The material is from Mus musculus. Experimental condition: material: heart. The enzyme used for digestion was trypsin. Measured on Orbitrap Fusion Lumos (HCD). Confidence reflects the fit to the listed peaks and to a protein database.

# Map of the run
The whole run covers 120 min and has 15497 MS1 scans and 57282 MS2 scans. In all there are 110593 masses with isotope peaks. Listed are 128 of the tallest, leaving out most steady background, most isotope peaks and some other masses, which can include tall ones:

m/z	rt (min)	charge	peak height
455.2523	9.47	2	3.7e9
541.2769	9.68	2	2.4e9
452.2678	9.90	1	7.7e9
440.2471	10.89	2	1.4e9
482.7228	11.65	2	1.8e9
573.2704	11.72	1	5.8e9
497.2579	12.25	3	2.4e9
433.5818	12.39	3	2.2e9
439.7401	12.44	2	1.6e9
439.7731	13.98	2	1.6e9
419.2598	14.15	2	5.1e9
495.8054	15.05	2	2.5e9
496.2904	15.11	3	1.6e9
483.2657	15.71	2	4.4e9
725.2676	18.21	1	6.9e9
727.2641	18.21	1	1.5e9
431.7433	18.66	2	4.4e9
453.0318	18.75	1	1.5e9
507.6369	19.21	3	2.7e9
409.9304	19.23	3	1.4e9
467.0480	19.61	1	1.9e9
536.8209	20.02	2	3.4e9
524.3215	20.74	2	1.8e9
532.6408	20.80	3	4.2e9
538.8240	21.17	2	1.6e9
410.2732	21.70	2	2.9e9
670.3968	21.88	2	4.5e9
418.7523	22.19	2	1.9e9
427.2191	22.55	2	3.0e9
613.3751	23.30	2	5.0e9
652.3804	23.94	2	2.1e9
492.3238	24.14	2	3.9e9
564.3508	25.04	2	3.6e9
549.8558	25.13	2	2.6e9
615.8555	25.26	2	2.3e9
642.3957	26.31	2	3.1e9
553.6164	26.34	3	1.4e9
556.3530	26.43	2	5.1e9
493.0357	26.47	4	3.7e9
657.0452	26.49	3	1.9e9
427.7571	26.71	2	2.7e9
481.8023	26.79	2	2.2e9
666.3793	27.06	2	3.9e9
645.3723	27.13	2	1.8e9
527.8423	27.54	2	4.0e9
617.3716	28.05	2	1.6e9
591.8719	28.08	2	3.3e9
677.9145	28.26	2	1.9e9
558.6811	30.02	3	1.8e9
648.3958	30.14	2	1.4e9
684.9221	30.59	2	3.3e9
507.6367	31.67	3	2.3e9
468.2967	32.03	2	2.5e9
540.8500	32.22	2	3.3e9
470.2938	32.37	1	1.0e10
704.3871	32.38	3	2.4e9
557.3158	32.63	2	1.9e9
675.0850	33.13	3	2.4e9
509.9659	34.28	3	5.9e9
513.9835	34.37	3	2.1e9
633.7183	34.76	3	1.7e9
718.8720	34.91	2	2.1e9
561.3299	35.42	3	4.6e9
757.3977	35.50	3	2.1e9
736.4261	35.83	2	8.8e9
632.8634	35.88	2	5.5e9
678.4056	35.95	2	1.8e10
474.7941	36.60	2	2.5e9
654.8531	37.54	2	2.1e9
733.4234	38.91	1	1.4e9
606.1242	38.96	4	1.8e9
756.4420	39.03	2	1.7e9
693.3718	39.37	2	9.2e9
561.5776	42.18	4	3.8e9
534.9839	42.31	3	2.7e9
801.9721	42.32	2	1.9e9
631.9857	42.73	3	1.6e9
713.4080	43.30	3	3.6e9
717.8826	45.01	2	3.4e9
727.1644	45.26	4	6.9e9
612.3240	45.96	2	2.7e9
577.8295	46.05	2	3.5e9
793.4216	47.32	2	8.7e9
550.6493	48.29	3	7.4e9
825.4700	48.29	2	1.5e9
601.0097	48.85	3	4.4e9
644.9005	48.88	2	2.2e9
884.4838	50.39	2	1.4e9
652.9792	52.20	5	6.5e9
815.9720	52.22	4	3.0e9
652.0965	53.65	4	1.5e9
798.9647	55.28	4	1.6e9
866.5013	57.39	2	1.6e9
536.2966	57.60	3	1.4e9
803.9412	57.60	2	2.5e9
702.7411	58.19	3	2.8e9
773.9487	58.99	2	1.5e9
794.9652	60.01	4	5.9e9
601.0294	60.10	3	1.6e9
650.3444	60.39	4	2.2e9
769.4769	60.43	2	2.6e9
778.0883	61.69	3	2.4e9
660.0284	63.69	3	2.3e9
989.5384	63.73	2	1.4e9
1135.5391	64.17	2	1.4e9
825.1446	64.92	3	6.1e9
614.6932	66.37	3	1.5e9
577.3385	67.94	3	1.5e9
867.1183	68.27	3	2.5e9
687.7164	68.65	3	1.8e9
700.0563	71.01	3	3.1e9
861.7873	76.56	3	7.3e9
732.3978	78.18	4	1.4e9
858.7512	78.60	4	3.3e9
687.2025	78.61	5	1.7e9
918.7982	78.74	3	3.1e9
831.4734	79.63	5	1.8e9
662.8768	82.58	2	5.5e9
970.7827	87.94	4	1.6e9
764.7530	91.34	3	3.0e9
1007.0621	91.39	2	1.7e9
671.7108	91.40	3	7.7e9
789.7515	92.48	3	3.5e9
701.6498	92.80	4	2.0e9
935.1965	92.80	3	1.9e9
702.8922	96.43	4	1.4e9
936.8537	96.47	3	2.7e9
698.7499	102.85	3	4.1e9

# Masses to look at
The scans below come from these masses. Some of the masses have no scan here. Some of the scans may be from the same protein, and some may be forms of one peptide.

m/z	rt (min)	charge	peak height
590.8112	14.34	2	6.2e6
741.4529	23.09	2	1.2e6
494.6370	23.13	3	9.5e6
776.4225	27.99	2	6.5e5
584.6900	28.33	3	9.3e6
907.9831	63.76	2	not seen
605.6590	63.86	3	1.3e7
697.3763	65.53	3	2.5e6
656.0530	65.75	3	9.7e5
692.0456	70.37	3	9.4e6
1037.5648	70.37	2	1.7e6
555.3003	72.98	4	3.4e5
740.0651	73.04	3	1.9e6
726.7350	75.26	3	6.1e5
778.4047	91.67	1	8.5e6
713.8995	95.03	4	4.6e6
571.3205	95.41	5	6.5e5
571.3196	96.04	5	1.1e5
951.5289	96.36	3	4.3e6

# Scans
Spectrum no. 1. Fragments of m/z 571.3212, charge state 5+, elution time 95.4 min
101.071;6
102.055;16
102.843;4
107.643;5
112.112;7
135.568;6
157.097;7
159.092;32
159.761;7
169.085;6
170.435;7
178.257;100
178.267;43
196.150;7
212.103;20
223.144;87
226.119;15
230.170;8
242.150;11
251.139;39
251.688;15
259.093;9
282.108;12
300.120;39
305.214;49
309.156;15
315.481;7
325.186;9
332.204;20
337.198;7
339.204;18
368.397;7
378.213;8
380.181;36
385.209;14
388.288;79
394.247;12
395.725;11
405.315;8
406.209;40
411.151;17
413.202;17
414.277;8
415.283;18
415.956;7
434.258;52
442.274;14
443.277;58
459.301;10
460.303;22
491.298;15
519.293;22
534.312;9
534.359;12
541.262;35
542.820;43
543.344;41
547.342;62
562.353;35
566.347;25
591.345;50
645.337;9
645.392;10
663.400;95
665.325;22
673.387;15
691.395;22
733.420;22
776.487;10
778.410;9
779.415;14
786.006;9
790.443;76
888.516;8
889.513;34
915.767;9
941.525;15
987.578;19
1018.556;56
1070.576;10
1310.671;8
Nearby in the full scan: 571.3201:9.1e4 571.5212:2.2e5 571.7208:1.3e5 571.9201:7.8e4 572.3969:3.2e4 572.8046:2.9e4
Top hit: [TMTpro]-EIWGVEPSDLQIPPPNLPK[TMTpro]D (high)
From: Glycogen phosphorylase, brain form (Pygb, Q8CI94)
Ions assigned: y2 at 566.347, y3 at 663.400, y3 2+ at 332.204, y4 at 776.487, y6 at 987.578, y7 2+ at 542.820, y8 2+ at 591.345, b1 at 434.258, b2 at 547.342, b3 at 733.420, b4 at 790.443, b5 at 889.513, b6 at 1018.556, y3-H2O at 645.392, y7-NH3 2+ at 534.312, internal PSD-H2O at 282.108, internal PSD at 300.120, internal PPN at 309.156, internal PNL at 325.186, internal QIP at 339.204, internal PPPN at 406.209, internal VEPS at 413.202, internal PPPNL at 519.293, internal PSDLQ at 541.262, immonium Q at 101.071, immonium E at 102.055, immonium W at 159.092, whole tag at 305.214

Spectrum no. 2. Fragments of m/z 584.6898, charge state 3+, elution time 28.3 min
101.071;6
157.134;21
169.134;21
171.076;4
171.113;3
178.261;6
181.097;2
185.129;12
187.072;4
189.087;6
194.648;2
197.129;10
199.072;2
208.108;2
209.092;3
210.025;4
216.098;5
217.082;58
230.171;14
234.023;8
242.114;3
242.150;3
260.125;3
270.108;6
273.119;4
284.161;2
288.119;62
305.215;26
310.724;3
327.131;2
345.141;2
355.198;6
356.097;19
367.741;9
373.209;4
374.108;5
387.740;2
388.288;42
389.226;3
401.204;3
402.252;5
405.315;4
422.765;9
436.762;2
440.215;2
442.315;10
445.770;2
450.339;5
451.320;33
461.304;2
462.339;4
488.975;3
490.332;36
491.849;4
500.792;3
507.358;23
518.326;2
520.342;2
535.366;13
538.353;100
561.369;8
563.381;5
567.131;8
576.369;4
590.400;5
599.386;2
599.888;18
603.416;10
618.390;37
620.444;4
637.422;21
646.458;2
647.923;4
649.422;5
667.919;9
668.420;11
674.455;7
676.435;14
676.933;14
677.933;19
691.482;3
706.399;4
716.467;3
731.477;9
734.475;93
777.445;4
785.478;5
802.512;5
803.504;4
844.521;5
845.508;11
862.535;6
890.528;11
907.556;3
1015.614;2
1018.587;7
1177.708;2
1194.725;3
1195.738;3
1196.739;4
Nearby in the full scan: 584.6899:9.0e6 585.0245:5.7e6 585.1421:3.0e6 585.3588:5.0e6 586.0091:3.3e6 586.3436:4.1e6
Top hit: TDALGK[TMTpro]QPVSK[TMTpro] (high)
From: ATP synthase mitochondrial F1 complex assembly factor 1 (Atpaf1, Q811I0)
Ions assigned: y1 at 451.320, y2 at 538.353, y3 at 637.422, y4 at 734.475, y4 2+ at 367.741, y5 at 862.535, y6 2+ at 647.923, y7 2+ at 676.435, b2 at 217.082, b3 at 288.119, b4 at 401.204, b6 at 890.528, b6 2+ at 445.770, b7 at 1018.587, y2-H2O at 520.342, y4-H2O at 716.467, y5-H2O at 844.521, y5-NH3 at 845.508, y5-H2O 2+ at 422.765, y7-NH3 2+ at 667.919, b2-H2O at 199.072, b3-H2O at 270.108, b5-H2O at 440.215, b6-H2O 2+ at 436.762, b7-H2O 2+ at 500.792, a2 at 189.087, a3 at 260.125, a4 at 373.209, internal AL-CO at 157.134, internal PV-CO at 169.134, internal LG at 171.113, internal AL at 185.129, internal DA at 187.072, internal PV at 197.129, internal ALG at 242.150, internal PVS at 284.161, internal GK[TMTpro]-CO at 462.339, internal GK[TMTpro] at 490.332, internal K[TMTpro]Q at 561.369, internal LGK[TMTpro] at 603.416, internal GK[TMTpro]Q at 618.390, internal ALGK[TMTpro] at 674.455, internal LGK[TMTpro]Q at 731.477, immonium Q at 101.071, whole tag at 305.215, y7-NH3 2+ isotope at 668.420, y7 2+ isotope at 676.933

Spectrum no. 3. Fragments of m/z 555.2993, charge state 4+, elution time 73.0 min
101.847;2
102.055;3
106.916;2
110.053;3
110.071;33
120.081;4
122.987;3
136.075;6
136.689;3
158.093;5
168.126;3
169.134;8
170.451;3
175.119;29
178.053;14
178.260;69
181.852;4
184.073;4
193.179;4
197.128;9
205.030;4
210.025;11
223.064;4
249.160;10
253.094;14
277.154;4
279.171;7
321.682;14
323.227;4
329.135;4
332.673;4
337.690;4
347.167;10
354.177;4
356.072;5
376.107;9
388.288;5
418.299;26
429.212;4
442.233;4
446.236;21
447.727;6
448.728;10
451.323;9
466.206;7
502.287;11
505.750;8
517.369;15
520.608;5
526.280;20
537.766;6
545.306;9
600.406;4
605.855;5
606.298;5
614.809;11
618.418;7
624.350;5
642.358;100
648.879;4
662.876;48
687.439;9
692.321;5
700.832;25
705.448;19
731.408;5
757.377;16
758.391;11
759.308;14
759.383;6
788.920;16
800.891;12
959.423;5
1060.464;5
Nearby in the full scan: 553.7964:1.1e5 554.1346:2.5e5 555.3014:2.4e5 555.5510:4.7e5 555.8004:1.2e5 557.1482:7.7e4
Top hit: [TMTpro]-LVTSIGDVVNHDPVVGDR plus a sodium ion in place of a proton (+21.982 Da), site not determined (fairly high)
From: Glycogen phosphorylase, brain form (Pygb, Q8CI94)
Ions assigned: y1 at 175.119, y3 at 347.167, y4 at 446.236, y5 at 545.306, y6 at 642.358, y6 2+ at 321.682, y7 at 757.377, y8 2+ at 447.727, y13 2+ at 700.832, y15 2+ at 800.891, b1 at 418.299, b2 at 517.369, b3 at 618.418, b4 at 705.448, b11 2+ at 731.408, b12 2+ at 788.920, y1-NH3 at 158.093, y4-NH3 at 429.212, y6-H2O at 624.350, y13-NH3 2+ at 692.321, b3-H2O at 600.406, b4-H2O at 687.439, internal PV-CO at 169.134, internal PV at 197.128, internal HD at 253.094, internal VNHD at 466.206, immonium H at 110.071

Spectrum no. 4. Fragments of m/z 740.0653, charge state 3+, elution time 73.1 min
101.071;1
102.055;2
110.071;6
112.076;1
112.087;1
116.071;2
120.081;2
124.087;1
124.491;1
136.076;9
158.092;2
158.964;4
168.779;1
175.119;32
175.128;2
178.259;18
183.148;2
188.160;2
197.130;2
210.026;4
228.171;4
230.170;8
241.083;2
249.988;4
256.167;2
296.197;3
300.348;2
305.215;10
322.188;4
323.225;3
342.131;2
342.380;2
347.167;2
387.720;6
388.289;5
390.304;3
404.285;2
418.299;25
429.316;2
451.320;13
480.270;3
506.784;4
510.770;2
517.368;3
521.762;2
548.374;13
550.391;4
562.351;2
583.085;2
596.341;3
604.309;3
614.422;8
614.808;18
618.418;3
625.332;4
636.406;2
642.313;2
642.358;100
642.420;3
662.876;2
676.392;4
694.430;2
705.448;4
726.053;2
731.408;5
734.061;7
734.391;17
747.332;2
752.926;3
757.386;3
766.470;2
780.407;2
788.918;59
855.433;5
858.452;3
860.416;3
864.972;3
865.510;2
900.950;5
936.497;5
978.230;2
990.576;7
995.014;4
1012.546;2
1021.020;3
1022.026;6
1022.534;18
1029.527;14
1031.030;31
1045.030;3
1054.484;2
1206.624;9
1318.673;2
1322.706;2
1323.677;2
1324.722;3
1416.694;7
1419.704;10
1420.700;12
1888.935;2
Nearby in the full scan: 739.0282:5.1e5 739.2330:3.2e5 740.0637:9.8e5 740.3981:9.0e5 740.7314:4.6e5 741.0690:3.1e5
Same neutral mass as scan 3, in a different charge state and at about the same time. The peaks in common include scan 3's b3, b4, b11 2+, b12 2+, y1, y3, y6 and y7.
Top hit: [TMTpro]-LVTSIGDVVNHDPVVGDR and a sodium ion in place of a proton (+21.982 Da), position not fixed by the fragments (fairly high)
From: Glycogen phosphorylase, brain form (Pygb, Q8CI94)
Ions assigned: y1 at 175.119, y3 at 347.167, y6 at 642.358, y7 at 757.386, y11 at 1206.624, y17 2+ at 900.950, b1 at 418.299, b2 at 517.368, b3 at 618.418, b4 at 705.448, b11 2+ at 731.408, b12 2+ at 788.918, b17 2+ at 1022.534, y1-NH3 at 158.092, y6-NH3 at 625.332, b12-NH3 2+ at 780.407, a1 at 390.304, prec-H2O 3+ at 734.061, prec-NH3 3+ at 734.391, internal PV at 197.130, internal VVG at 256.167, internal PVV at 296.197, immonium H at 110.071, immonium R-NH3 at 112.087, whole tag at 305.215

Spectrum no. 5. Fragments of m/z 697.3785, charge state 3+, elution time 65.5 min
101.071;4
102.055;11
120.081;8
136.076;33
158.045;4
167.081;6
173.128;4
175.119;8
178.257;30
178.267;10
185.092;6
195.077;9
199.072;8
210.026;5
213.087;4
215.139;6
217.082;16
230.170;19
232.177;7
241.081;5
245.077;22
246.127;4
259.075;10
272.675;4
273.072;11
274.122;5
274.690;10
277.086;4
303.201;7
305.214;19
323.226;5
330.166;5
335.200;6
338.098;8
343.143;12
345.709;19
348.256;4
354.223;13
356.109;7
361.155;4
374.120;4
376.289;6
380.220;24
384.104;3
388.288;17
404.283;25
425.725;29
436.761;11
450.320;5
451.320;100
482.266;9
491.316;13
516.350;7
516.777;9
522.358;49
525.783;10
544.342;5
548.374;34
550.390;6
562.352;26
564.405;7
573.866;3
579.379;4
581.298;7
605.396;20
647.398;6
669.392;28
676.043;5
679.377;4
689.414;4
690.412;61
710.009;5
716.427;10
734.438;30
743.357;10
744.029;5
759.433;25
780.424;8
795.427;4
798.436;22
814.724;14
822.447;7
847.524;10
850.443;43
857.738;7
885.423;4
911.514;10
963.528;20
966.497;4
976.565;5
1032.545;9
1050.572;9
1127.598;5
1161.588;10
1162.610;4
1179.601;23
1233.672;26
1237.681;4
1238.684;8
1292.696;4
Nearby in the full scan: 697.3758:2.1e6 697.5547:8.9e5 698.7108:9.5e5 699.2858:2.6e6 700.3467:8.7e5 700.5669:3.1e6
Top hit: [TMTpro]-VSAQC[Carbamidomethyl]LSEIEM[Oxidation]AK[TMTpro] (high)
From: Flotillin-1 (Flot1, O08917)
Ions assigned: y1 at 451.320, y2 at 522.358, y3 at 669.392, y3 2+ at 335.200, y4 at 798.436, y5 at 911.514, y7 at 1127.598, b1 at 404.283, b2 at 491.316, b3 at 562.352, b4 at 690.412, b5 at 850.443, b6 at 963.528, b8 at 1179.601, b9 at 1292.696, y3-CH4SO at 605.396, y3-CH4SO 2+ at 303.201, y4-CH4SO at 734.438, y4-H2O at 780.424, y5-CH4SO at 847.524, y6-CH4SO at 976.565, b3-H2O at 544.342, b7-H2O at 1032.545, b8-H2O at 1161.588, a1 at 376.289, a5 at 822.447, prec-CH4SO 3+ at 676.043, internal LSE at 330.166, internal C[Carbamidomethyl]LS-H2O at 343.143, internal C[Carbamidomethyl]LS at 361.155, immonium Q at 101.071, immonium E at 102.055, whole tag at 305.214

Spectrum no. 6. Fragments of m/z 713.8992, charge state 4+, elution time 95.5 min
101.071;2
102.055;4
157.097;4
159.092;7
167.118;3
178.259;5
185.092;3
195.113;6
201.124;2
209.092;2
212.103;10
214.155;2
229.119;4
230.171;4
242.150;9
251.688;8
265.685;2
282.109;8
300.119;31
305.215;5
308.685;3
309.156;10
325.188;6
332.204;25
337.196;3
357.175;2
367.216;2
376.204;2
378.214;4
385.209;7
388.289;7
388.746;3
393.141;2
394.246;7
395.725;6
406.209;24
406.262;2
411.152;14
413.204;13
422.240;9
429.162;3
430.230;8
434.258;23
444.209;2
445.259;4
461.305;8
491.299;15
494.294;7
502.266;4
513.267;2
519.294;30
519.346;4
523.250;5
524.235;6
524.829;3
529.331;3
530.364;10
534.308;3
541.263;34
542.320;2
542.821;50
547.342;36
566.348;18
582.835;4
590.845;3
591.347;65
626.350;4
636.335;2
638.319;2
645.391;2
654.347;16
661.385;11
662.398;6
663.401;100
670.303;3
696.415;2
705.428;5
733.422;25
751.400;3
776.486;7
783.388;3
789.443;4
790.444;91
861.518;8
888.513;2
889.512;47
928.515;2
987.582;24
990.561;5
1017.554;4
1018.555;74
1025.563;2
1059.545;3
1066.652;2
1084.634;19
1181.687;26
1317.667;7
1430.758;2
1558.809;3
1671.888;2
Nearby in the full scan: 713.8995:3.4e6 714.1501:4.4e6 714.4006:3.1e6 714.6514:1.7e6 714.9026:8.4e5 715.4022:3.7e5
The same neutral mass as scan 1, at another charge and at about the same time. The peaks in common include scan 1's b6, y2, y3, y3 2+, y4, y6, y7 2+ and y8 2+.
Top hit: [TMTpro]-EIWGVEPSDLQIPPPNLPK[TMTpro]D (high)
From: Glycogen phosphorylase, brain form (Pygb, Q8CI94)
Ions assigned: y2 at 566.348, y3 at 663.401, y3 2+ at 332.204, y4 at 776.486, y4 2+ at 388.746, y6 at 987.582, y6 2+ at 494.294, y7 at 1084.634, y7 2+ at 542.821, y8 at 1181.687, y8 2+ at 591.347, b1 at 434.258, b2 at 547.342, b3 at 733.422, b4 at 790.444, b5 at 889.512, b6 at 1018.555, b9 at 1317.667, b10 at 1430.758, b11 at 1558.809, b12 at 1671.888, y3-H2O at 645.391, y7-NH3 2+ at 534.308, y8-NH3 2+ at 582.835, b2-H2O at 529.331, a1 at 406.262, a2 at 519.346, a3 at 705.428, a5 at 861.518, a6 at 990.561, internal GV at 157.097, internal PP-CO at 167.118, internal PS at 185.092, internal PP at 195.113, internal VE-CO at 201.124, internal PN at 212.103, internal LQ-CO at 214.155, internal VE at 229.119, internal LQ at 242.150, internal PSD-H2O at 282.109, internal PSD at 300.119, internal PPN at 309.156, internal PNL at 325.188, internal DLQ at 357.175, internal PPPN at 406.209, internal VEPS at 413.204, internal PPNL at 422.240, internal EPSD at 429.162, internal SDLQ at 444.209, internal PPPNL at 519.294, internal PK[TMTpro] at 530.364, internal PSDLQ at 541.263, internal PSDLQI at 654.347, immonium Q at 101.071, immonium E at 102.055, immonium W at 159.092, whole tag at 305.215

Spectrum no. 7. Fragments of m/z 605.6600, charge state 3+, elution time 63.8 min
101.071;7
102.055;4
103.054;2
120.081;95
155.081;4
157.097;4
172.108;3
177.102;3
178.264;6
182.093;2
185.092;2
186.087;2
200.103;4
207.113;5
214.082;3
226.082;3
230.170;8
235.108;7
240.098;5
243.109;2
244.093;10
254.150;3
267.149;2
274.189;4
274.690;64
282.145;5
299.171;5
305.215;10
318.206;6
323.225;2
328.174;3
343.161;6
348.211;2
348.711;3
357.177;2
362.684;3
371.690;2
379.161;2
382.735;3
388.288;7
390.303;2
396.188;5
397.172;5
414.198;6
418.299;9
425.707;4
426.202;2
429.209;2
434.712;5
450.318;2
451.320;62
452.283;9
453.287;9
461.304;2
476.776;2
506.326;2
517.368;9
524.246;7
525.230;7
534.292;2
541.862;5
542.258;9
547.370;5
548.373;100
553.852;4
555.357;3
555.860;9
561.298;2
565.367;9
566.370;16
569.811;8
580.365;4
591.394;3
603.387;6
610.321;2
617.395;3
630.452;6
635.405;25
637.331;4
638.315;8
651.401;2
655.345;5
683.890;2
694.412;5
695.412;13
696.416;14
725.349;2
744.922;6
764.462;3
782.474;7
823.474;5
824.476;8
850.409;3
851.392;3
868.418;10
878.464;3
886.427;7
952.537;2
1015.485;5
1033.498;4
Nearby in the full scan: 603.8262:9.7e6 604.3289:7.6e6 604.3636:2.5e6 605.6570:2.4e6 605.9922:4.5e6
Top hit: QAVDQISSGFFSPK[TMTpro] (high)
From: Glycogen phosphorylase, brain form (Pygb, Q8CI94)
Ions assigned: y1 at 451.320, y2 at 548.373, y2 2+ at 274.690, y3 at 635.405, y3 2+ at 318.206, y4 at 782.474, b2 at 200.103, b3 at 299.171, b4 at 414.198, b5 at 542.258, b6 at 655.345, b9 at 886.427, b10 at 1033.498, y3-H2O at 617.395, y4-H2O at 764.462, y4-H2O 2+ at 382.735, b2-H2O at 182.093, b3-NH3 at 282.145, b4-H2O at 396.188, b4-NH3 at 397.172, b5-H2O at 524.246, b5-NH3 at 525.230, b6-H2O at 637.331, b6-NH3 at 638.315, b7-NH3 at 725.349, b9-H2O at 868.418, b10-H2O at 1015.485, a1 at 101.071, a2 at 172.108, internal SP-CO at 157.097, internal SP at 185.092, internal FS-CO at 207.113, internal FS at 235.108, internal DQ at 244.093, internal VDQ at 343.161, internal DQI at 357.177, internal SSGF at 379.161, immonium F at 120.081, whole tag at 305.215

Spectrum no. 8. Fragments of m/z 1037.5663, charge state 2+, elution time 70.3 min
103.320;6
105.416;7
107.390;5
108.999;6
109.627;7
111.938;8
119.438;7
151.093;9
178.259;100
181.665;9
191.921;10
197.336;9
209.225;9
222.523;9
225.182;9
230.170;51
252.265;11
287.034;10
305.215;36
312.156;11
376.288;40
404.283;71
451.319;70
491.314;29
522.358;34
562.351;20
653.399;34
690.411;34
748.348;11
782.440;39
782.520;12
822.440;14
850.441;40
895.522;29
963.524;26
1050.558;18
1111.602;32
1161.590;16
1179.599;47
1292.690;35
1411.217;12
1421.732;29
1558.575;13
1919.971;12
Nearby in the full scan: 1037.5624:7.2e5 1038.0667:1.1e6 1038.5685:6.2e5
Compared with scan 5, the neutral mass is about 16.00 Da lighter. Recurring here: scan 5's b3, b4, b5, b6, b8, b9, y1 and y2. Shifted by that mass: scan 5's y3 to 653.399, y4 to 782.440, y5 to 895.522, y7 to 1111.602.
Top hit: [TMTpro]-VSAQC[Carbamidomethyl]LSEIEMAK[TMTpro] (high)
From: Flotillin-1 (Flot1, O08917)
Ions assigned: y1 at 451.319, y2 at 522.358, y3 at 653.399, y4 at 782.440, y5 at 895.522, y7 at 1111.602, b1 at 404.283, b2 at 491.314, b3 at 562.351, b4 at 690.411, b5 at 850.441, b6 at 963.524, b7 at 1050.558, b8 at 1179.599, b9 at 1292.690, b10 at 1421.732, b8-H2O at 1161.590, a1 at 376.288, whole tag at 305.215

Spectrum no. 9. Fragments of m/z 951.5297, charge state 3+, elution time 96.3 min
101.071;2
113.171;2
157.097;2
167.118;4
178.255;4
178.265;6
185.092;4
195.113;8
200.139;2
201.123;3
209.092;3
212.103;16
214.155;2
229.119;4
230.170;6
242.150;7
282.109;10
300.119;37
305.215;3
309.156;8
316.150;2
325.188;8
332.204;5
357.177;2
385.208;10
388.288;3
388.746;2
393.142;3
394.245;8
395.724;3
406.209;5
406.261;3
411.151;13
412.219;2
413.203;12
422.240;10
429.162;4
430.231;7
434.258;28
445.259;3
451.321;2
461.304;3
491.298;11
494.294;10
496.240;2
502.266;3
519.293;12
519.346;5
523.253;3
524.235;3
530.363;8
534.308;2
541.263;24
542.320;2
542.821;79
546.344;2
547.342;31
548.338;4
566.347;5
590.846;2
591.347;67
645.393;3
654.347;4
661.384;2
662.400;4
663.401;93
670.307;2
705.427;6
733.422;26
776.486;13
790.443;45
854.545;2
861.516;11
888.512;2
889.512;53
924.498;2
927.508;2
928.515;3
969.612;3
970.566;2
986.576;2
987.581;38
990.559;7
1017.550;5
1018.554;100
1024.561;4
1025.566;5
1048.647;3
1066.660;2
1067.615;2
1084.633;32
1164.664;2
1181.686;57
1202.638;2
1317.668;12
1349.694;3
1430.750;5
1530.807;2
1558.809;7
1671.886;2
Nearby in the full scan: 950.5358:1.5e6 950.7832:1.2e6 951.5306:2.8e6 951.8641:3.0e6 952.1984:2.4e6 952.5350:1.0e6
Same neutral mass as scan 6, in a different charge state. Shared peaks include scan 6's y4, y4 2+, y6, y6 2+, y7, y7 2+, y8 and y8 2+.
Top hit: [TMTpro]-EIWGVEPSDLQIPPPNLPK[TMTpro]D (high)
From: Glycogen phosphorylase, brain form (Pygb, Q8CI94)
Ions assigned: y2 at 566.347, y3 at 663.401, y3 2+ at 332.204, y4 at 776.486, y4 2+ at 388.746, y6 at 987.581, y6 2+ at 494.294, y7 at 1084.633, y7 2+ at 542.821, y8 at 1181.686, y8 2+ at 591.347, b1 at 434.258, b2 at 547.342, b3 at 733.422, b4 at 790.443, b5 at 889.512, b6 at 1018.554, b8 at 1202.638, b9 at 1317.668, b10 at 1430.750, b11 at 1558.809, b12 at 1671.886, y2-H2O at 548.338, y3-H2O at 645.393, y7-NH3 at 1067.615, y7-NH3 2+ at 534.308, y8-NH3 at 1164.664, a1 at 406.261, a2 at 519.346, a3 at 705.427, a5 at 861.516, a6 at 990.559, a11 at 1530.807, internal GV at 157.097, internal PP-CO at 167.118, internal PS at 185.092, internal PP at 195.113, internal VE-CO at 201.123, internal PN at 212.103, internal LQ-CO at 214.155, internal VE at 229.119, internal LQ at 242.150, internal PSD-H2O at 282.109, internal PSD at 300.119, internal PPN at 309.156, internal SDL at 316.150, internal PNL at 325.188, internal DLQ at 357.177, internal PPPN at 406.209, internal VEPS at 413.203, internal PPNL at 422.240, internal EPSD at 429.162, internal PPPNL at 519.293, internal PK[TMTpro] at 530.363, internal PSDLQ at 541.263, internal PSDLQI at 654.347, internal PNLPK[TMTpro] at 854.545, immonium Q at 101.071, whole tag at 305.215

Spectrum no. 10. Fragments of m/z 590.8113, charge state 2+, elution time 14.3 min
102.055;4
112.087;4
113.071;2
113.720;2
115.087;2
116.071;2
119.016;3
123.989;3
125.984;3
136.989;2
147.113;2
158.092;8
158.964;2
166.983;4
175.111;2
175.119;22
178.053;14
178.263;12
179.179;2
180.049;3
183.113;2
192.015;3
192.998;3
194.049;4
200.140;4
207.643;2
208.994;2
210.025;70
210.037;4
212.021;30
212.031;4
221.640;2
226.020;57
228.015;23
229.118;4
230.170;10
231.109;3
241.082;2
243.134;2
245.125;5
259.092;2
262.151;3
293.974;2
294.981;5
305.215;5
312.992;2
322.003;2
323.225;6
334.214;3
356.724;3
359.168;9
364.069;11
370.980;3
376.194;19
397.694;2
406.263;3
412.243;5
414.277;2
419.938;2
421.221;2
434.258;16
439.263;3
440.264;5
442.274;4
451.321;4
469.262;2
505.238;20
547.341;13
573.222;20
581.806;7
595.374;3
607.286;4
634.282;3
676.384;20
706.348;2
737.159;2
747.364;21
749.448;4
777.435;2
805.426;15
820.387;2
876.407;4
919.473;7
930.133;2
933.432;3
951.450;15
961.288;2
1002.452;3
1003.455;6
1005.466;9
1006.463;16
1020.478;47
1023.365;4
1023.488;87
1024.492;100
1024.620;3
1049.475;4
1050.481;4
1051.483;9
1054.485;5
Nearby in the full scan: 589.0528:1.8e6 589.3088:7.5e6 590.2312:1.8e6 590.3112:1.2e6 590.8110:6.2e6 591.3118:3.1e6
Top hit: [TMTpro]-EIEENSR (high)
From: Pyridoxal-dependent decarboxylase domain-containing protein 1 (Pdxdc1, Q99K01)
Ions assigned: y1 at 175.119, y2 at 262.151, y3 at 376.194, y4 at 505.238, y5 at 634.282, y6 at 747.364, b1 at 434.258, b2 at 547.341, b3 at 676.384, b4 at 805.426, b5 at 919.473, y1-NH3 at 158.092, y2-NH3 at 245.125, y3-NH3 at 359.168, a1 at 406.263, a4 at 777.435, prec-H2O 2+ at 581.806, immonium E at 102.055, immonium R-NH3 at 112.087, whole tag at 305.215

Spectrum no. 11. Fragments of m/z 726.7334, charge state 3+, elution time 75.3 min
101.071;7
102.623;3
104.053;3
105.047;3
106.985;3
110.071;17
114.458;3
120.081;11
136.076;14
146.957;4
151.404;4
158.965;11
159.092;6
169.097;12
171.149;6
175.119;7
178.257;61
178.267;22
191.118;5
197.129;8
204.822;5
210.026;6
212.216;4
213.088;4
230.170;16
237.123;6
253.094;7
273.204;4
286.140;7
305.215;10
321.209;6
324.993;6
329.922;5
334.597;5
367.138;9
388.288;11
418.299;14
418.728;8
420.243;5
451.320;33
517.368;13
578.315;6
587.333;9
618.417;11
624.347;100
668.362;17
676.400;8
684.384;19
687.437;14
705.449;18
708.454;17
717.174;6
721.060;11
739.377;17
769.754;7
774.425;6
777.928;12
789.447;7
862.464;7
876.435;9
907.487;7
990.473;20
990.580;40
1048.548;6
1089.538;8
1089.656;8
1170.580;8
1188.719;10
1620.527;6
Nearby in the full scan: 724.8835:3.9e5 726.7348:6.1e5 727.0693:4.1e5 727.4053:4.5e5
Against scan 3, the neutral mass is about 39.99 Da lighter. Shared peaks include that scan's b1, b2, b3, b4 and y1.
Top hit: [TMTpro]-LVTSIGDVVNHDPVVGD[Dehydrated]R (fairly high)
From: Glycogen phosphorylase, brain form (Pygb, Q8CI94)
Ions assigned: y1 at 175.119, y6 at 624.347, y7 at 739.377, y8 at 876.435, y9 at 990.473, y10 at 1089.538, b1 at 418.299, b2 at 517.368, b3 at 618.417, b4 at 705.449, b7 at 990.580, b8 at 1089.656, b9 at 1188.719, b12 2+ at 777.928, b4-H2O at 687.437, prec-NH3 3+ at 721.060, internal PV at 197.129, internal DP at 213.088, internal HD at 253.094, internal IGD at 286.140, internal NHD at 367.138, immonium H at 110.071, whole tag at 305.215

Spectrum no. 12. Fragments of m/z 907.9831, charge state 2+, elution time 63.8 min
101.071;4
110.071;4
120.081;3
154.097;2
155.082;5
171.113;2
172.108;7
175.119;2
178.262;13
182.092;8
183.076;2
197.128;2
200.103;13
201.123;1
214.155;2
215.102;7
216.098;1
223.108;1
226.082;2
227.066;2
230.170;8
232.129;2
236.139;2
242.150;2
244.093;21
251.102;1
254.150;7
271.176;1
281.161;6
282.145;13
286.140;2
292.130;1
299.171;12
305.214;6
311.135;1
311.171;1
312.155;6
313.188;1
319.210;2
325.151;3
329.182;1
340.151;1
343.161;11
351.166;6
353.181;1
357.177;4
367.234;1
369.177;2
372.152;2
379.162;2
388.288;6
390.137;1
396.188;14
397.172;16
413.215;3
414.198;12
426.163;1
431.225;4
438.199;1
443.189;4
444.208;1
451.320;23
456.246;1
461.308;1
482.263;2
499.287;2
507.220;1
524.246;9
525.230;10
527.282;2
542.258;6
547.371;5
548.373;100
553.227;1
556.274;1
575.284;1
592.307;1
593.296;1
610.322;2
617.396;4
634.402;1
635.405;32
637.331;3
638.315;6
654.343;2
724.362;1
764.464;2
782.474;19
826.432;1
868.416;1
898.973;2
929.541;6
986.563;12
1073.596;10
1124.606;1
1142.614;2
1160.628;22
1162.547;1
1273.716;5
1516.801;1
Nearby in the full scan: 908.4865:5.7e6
The same neutral mass as scan 7, at another charge and at about the same time. Shared peaks include scan 7's b2, b3, b4, b5, y1, y2, y3 and y4.
Top hit: QAVDQISSGFFSPK[TMTpro] (high)
From: Glycogen phosphorylase, brain form (Pygb, Q8CI94)
Ions assigned: y1 at 451.320, y2 at 548.373, y3 at 635.405, y4 at 782.474, y5 at 929.541, y6 at 986.563, y7 at 1073.596, y8 at 1160.628, y9 at 1273.716, y11 at 1516.801, b2 at 200.103, b3 at 299.171, b4 at 414.198, b5 at 542.258, y3-H2O at 617.396, y4-H2O at 764.464, y8-H2O at 1142.614, b2-H2O at 182.092, b2-NH3 at 183.076, b3-H2O at 281.161, b3-NH3 at 282.145, b4-H2O at 396.188, b4-NH3 at 397.172, b5-H2O at 524.246, b5-NH3 at 525.230, b6-H2O at 637.331, b6-NH3 at 638.315, b7-H2O at 724.362, b9-H2O at 868.416, b11-H2O at 1162.547, a1 at 101.071, a2 at 172.108, a3 at 271.176, prec-H2O 2+ at 898.973, internal AV at 171.113, internal IS at 201.123, internal QI-CO at 214.155, internal VD at 215.102, internal DQ-CO at 216.098, internal QI at 242.150, internal DQ at 244.093, internal AVD at 286.140, internal SGF at 292.130, internal QIS-H2O at 311.171, internal QIS at 329.182, internal VDQ at 343.161, internal DQI at 357.177, internal SSGF at 379.162, internal DQIS at 444.208, internal VDQI at 456.246, immonium F at 120.081, whole tag at 305.214

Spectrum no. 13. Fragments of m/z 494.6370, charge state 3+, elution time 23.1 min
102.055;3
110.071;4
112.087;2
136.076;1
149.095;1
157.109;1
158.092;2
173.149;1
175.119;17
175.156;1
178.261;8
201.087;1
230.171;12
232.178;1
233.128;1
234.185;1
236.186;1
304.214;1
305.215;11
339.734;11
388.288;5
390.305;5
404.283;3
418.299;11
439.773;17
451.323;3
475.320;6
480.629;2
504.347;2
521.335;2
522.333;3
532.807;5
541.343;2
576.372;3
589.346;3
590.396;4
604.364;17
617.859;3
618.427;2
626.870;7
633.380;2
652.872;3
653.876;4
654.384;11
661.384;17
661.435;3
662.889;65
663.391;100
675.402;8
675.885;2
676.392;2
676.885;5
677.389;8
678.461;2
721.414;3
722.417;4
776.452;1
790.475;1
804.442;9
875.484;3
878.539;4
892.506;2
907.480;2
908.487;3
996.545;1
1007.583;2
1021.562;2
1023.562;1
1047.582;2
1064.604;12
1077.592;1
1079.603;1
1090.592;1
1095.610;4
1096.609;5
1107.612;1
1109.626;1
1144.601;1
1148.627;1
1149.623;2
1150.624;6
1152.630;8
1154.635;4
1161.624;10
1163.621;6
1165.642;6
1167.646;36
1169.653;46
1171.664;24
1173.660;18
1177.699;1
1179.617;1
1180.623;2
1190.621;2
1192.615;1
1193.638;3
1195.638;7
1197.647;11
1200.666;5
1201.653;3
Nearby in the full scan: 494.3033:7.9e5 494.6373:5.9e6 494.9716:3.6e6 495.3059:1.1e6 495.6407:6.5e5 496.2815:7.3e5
Top hit: [TMTpro]-IGEAEAK[TMTpro]R (high)
From: Flotillin-1 (Flot1, O08917)
Ions assigned: y1 at 175.119, y2 2+ at 304.214, y3 at 678.461, y3 2+ at 339.734, y5 at 878.539, y5 2+ at 439.773, y6 at 1007.583, y7 at 1064.604, y7 2+ at 532.807, b1 at 418.299, b2 at 475.320, b3 at 604.364, b4 at 675.402, b5 at 804.442, b6 at 875.484, y1-H2O at 157.109, y1-NH3 at 158.092, y2-NH3 at 590.396, y3-NH3 at 661.435, y4-NH3 at 790.475, y7-NH3 at 1047.582, a1 at 390.305, a3 at 576.372, a5 at 776.452, immonium E at 102.055, immonium R-NH3 at 112.087, whole tag at 305.215

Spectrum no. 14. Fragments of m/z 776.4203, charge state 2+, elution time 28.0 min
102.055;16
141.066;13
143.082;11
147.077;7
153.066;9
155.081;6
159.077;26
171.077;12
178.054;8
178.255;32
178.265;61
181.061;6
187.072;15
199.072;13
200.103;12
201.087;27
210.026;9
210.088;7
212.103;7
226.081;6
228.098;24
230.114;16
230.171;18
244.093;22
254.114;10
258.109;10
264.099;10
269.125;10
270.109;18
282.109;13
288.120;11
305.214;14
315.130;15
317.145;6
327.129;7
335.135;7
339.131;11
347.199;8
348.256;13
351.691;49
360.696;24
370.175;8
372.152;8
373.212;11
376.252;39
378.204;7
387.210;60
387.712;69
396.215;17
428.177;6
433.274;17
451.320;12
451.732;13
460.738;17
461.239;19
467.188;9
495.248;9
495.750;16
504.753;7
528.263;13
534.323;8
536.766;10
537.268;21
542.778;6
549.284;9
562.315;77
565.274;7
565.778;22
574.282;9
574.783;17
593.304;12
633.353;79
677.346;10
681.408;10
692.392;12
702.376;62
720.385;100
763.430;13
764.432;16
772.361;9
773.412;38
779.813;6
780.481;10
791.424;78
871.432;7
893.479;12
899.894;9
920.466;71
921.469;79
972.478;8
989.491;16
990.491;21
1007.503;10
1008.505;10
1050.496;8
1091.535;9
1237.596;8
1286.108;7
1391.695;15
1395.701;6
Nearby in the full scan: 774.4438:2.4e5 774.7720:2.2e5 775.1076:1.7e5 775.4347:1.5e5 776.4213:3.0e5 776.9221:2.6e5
Top hit: no peptide assigned

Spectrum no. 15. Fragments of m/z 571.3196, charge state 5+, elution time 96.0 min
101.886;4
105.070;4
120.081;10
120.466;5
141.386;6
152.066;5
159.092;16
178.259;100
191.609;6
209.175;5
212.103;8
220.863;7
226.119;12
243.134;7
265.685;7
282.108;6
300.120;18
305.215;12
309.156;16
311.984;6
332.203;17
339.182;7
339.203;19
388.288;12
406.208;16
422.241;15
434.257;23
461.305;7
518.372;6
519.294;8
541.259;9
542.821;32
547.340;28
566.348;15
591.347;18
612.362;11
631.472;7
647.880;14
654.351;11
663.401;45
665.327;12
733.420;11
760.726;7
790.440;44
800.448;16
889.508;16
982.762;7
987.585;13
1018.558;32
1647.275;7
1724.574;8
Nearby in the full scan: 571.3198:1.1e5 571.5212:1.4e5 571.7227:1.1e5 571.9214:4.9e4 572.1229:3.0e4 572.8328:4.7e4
Same neutral mass as scan 9, at another charge and at about the same time. Recurring here: scan 9's b5, b6, y2, y3, y3 2+, y6, y7 2+ and y8 2+.
Top hit: [TMTpro]-EIWGVEPSDLQIPPPNLPK[TMTpro]D (high)
From: Glycogen phosphorylase, brain form (Pygb, Q8CI94)
Ions assigned: y2 at 566.348, y3 at 663.401, y3 2+ at 332.203, y6 at 987.585, y7 2+ at 542.821, y8 2+ at 591.347, y9 2+ at 647.880, b1 at 434.257, b2 at 547.340, b3 at 733.420, b4 at 790.440, b5 at 889.508, b6 at 1018.558, internal PN at 212.103, internal PSD-H2O at 282.108, internal PSD at 300.120, internal PPN at 309.156, internal QIP at 339.203, internal PPPN at 406.208, internal PPNL at 422.241, internal PPPNL at 519.294, internal PSDLQ at 541.259, internal PSDLQI at 654.351, immonium W at 159.092, whole tag at 305.215

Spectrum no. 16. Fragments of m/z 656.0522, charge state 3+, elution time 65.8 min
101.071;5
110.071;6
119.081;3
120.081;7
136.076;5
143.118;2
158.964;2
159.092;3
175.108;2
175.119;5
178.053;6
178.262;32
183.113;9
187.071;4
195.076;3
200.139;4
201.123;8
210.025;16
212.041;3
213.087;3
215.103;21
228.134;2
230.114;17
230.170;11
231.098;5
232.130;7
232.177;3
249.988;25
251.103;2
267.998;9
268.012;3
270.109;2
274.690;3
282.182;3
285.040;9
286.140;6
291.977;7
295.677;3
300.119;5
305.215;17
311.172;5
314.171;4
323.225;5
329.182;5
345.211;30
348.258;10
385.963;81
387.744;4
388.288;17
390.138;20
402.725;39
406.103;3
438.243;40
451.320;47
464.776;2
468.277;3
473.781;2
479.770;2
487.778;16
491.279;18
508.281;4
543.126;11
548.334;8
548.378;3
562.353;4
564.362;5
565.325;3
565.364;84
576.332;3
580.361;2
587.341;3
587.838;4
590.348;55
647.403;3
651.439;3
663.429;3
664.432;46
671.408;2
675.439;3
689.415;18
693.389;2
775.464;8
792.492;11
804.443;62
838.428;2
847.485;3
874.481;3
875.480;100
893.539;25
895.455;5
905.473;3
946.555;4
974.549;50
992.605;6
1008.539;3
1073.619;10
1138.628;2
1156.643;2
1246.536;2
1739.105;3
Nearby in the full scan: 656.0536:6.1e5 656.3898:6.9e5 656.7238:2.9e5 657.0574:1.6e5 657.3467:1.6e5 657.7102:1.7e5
Top hit: [TMTpro]-GEVVDAVVTQVNK[TMTpro] (high)
From: DNA-directed RNA polymerase II subunit RPB7 (Polr2g, P62488)
Ions assigned: y1 at 451.320, y2 at 565.364, y3 at 664.432, y4 at 792.492, y5 at 893.539, y6 at 992.605, b2 at 491.279, b3 at 590.348, b4 at 689.415, b5 at 804.443, b6 at 875.480, b7 at 974.549, b8 at 1073.619, y2-NH3 at 548.334, y3-NH3 at 647.403, y4-NH3 at 775.464, b4-H2O at 671.408, a3 at 562.353, a6 at 847.485, a7 at 946.555, internal VT-H2O at 183.113, internal DA at 187.071, internal QV-CO at 200.139, internal VT at 201.123, internal VD at 215.103, internal QV at 228.134, internal TQ at 230.114, internal VDA at 286.140, internal VTQ-H2O at 311.172, internal VVD at 314.171, internal VTQ at 329.182, immonium Q at 101.071, whole tag at 305.215

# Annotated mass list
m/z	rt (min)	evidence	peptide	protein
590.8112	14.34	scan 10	[TMTpro]-EIEENSR	Pdxdc1
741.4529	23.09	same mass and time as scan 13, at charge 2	[TMTpro]-IGEAEAK[TMTpro]R	Flot1
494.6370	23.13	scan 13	[TMTpro]-IGEAEAK[TMTpro]R	Flot1
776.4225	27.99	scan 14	unknown	-
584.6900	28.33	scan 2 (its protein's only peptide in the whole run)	TDALGK[TMTpro]QPVSK[TMTpro]	Atpaf1 (rests on one peptide)
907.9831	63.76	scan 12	QAVDQISSGFFSPK[TMTpro]	Pygb
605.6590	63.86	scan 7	QAVDQISSGFFSPK[TMTpro]	Pygb
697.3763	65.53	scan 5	[TMTpro]-VSAQC[Carbamidomethyl]LSEIEM[Oxidation]AK[TMTpro]	Flot1
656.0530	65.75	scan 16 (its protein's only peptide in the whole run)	[TMTpro]-GEVVDAVVTQVNK[TMTpro]	Polr2g (rests on one peptide)
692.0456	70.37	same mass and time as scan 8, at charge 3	[TMTpro]-VSAQC[Carbamidomethyl]LSEIEMAK[TMTpro]	Flot1
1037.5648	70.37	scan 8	[TMTpro]-VSAQC[Carbamidomethyl]LSEIEMAK[TMTpro]	Flot1
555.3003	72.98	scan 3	[TMTpro]-LVTSIGDVVNHDPVVGDR, carrying a sodium ion in place of a proton (+21.982 Da) at an undetermined site	Pygb
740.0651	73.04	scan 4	[TMTpro]-LVTSIGDVVNHDPVVGDR with a sodium ion in place of a proton (+21.982 Da); the site is not settled	Pygb
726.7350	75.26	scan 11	[TMTpro]-LVTSIGDVVNHDPVVGD[Dehydrated]R	Pygb
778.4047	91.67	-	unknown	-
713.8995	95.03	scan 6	[TMTpro]-EIWGVEPSDLQIPPPNLPK[TMTpro]D	Pygb
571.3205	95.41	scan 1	[TMTpro]-EIWGVEPSDLQIPPPNLPK[TMTpro]D	Pygb
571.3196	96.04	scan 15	[TMTpro]-EIWGVEPSDLQIPPPNLPK[TMTpro]D	Pygb
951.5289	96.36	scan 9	[TMTpro]-EIWGVEPSDLQIPPPNLPK[TMTpro]D	Pygb

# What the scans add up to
- Scans 1, 3, 4, 6, 7, 9, 11, 12 and 15: 3 peptides of Glycogen phosphorylase, brain form (Pygb, Q8CI94). These scans cover residues 623-640, 741-754 and 824-843 of its 843 residues.
- Scans 5, 8 and 13: 2 peptides of Flotillin-1 (Flot1, O08917). These scans cover residues 178-185 and 199-211 of its 428 residues.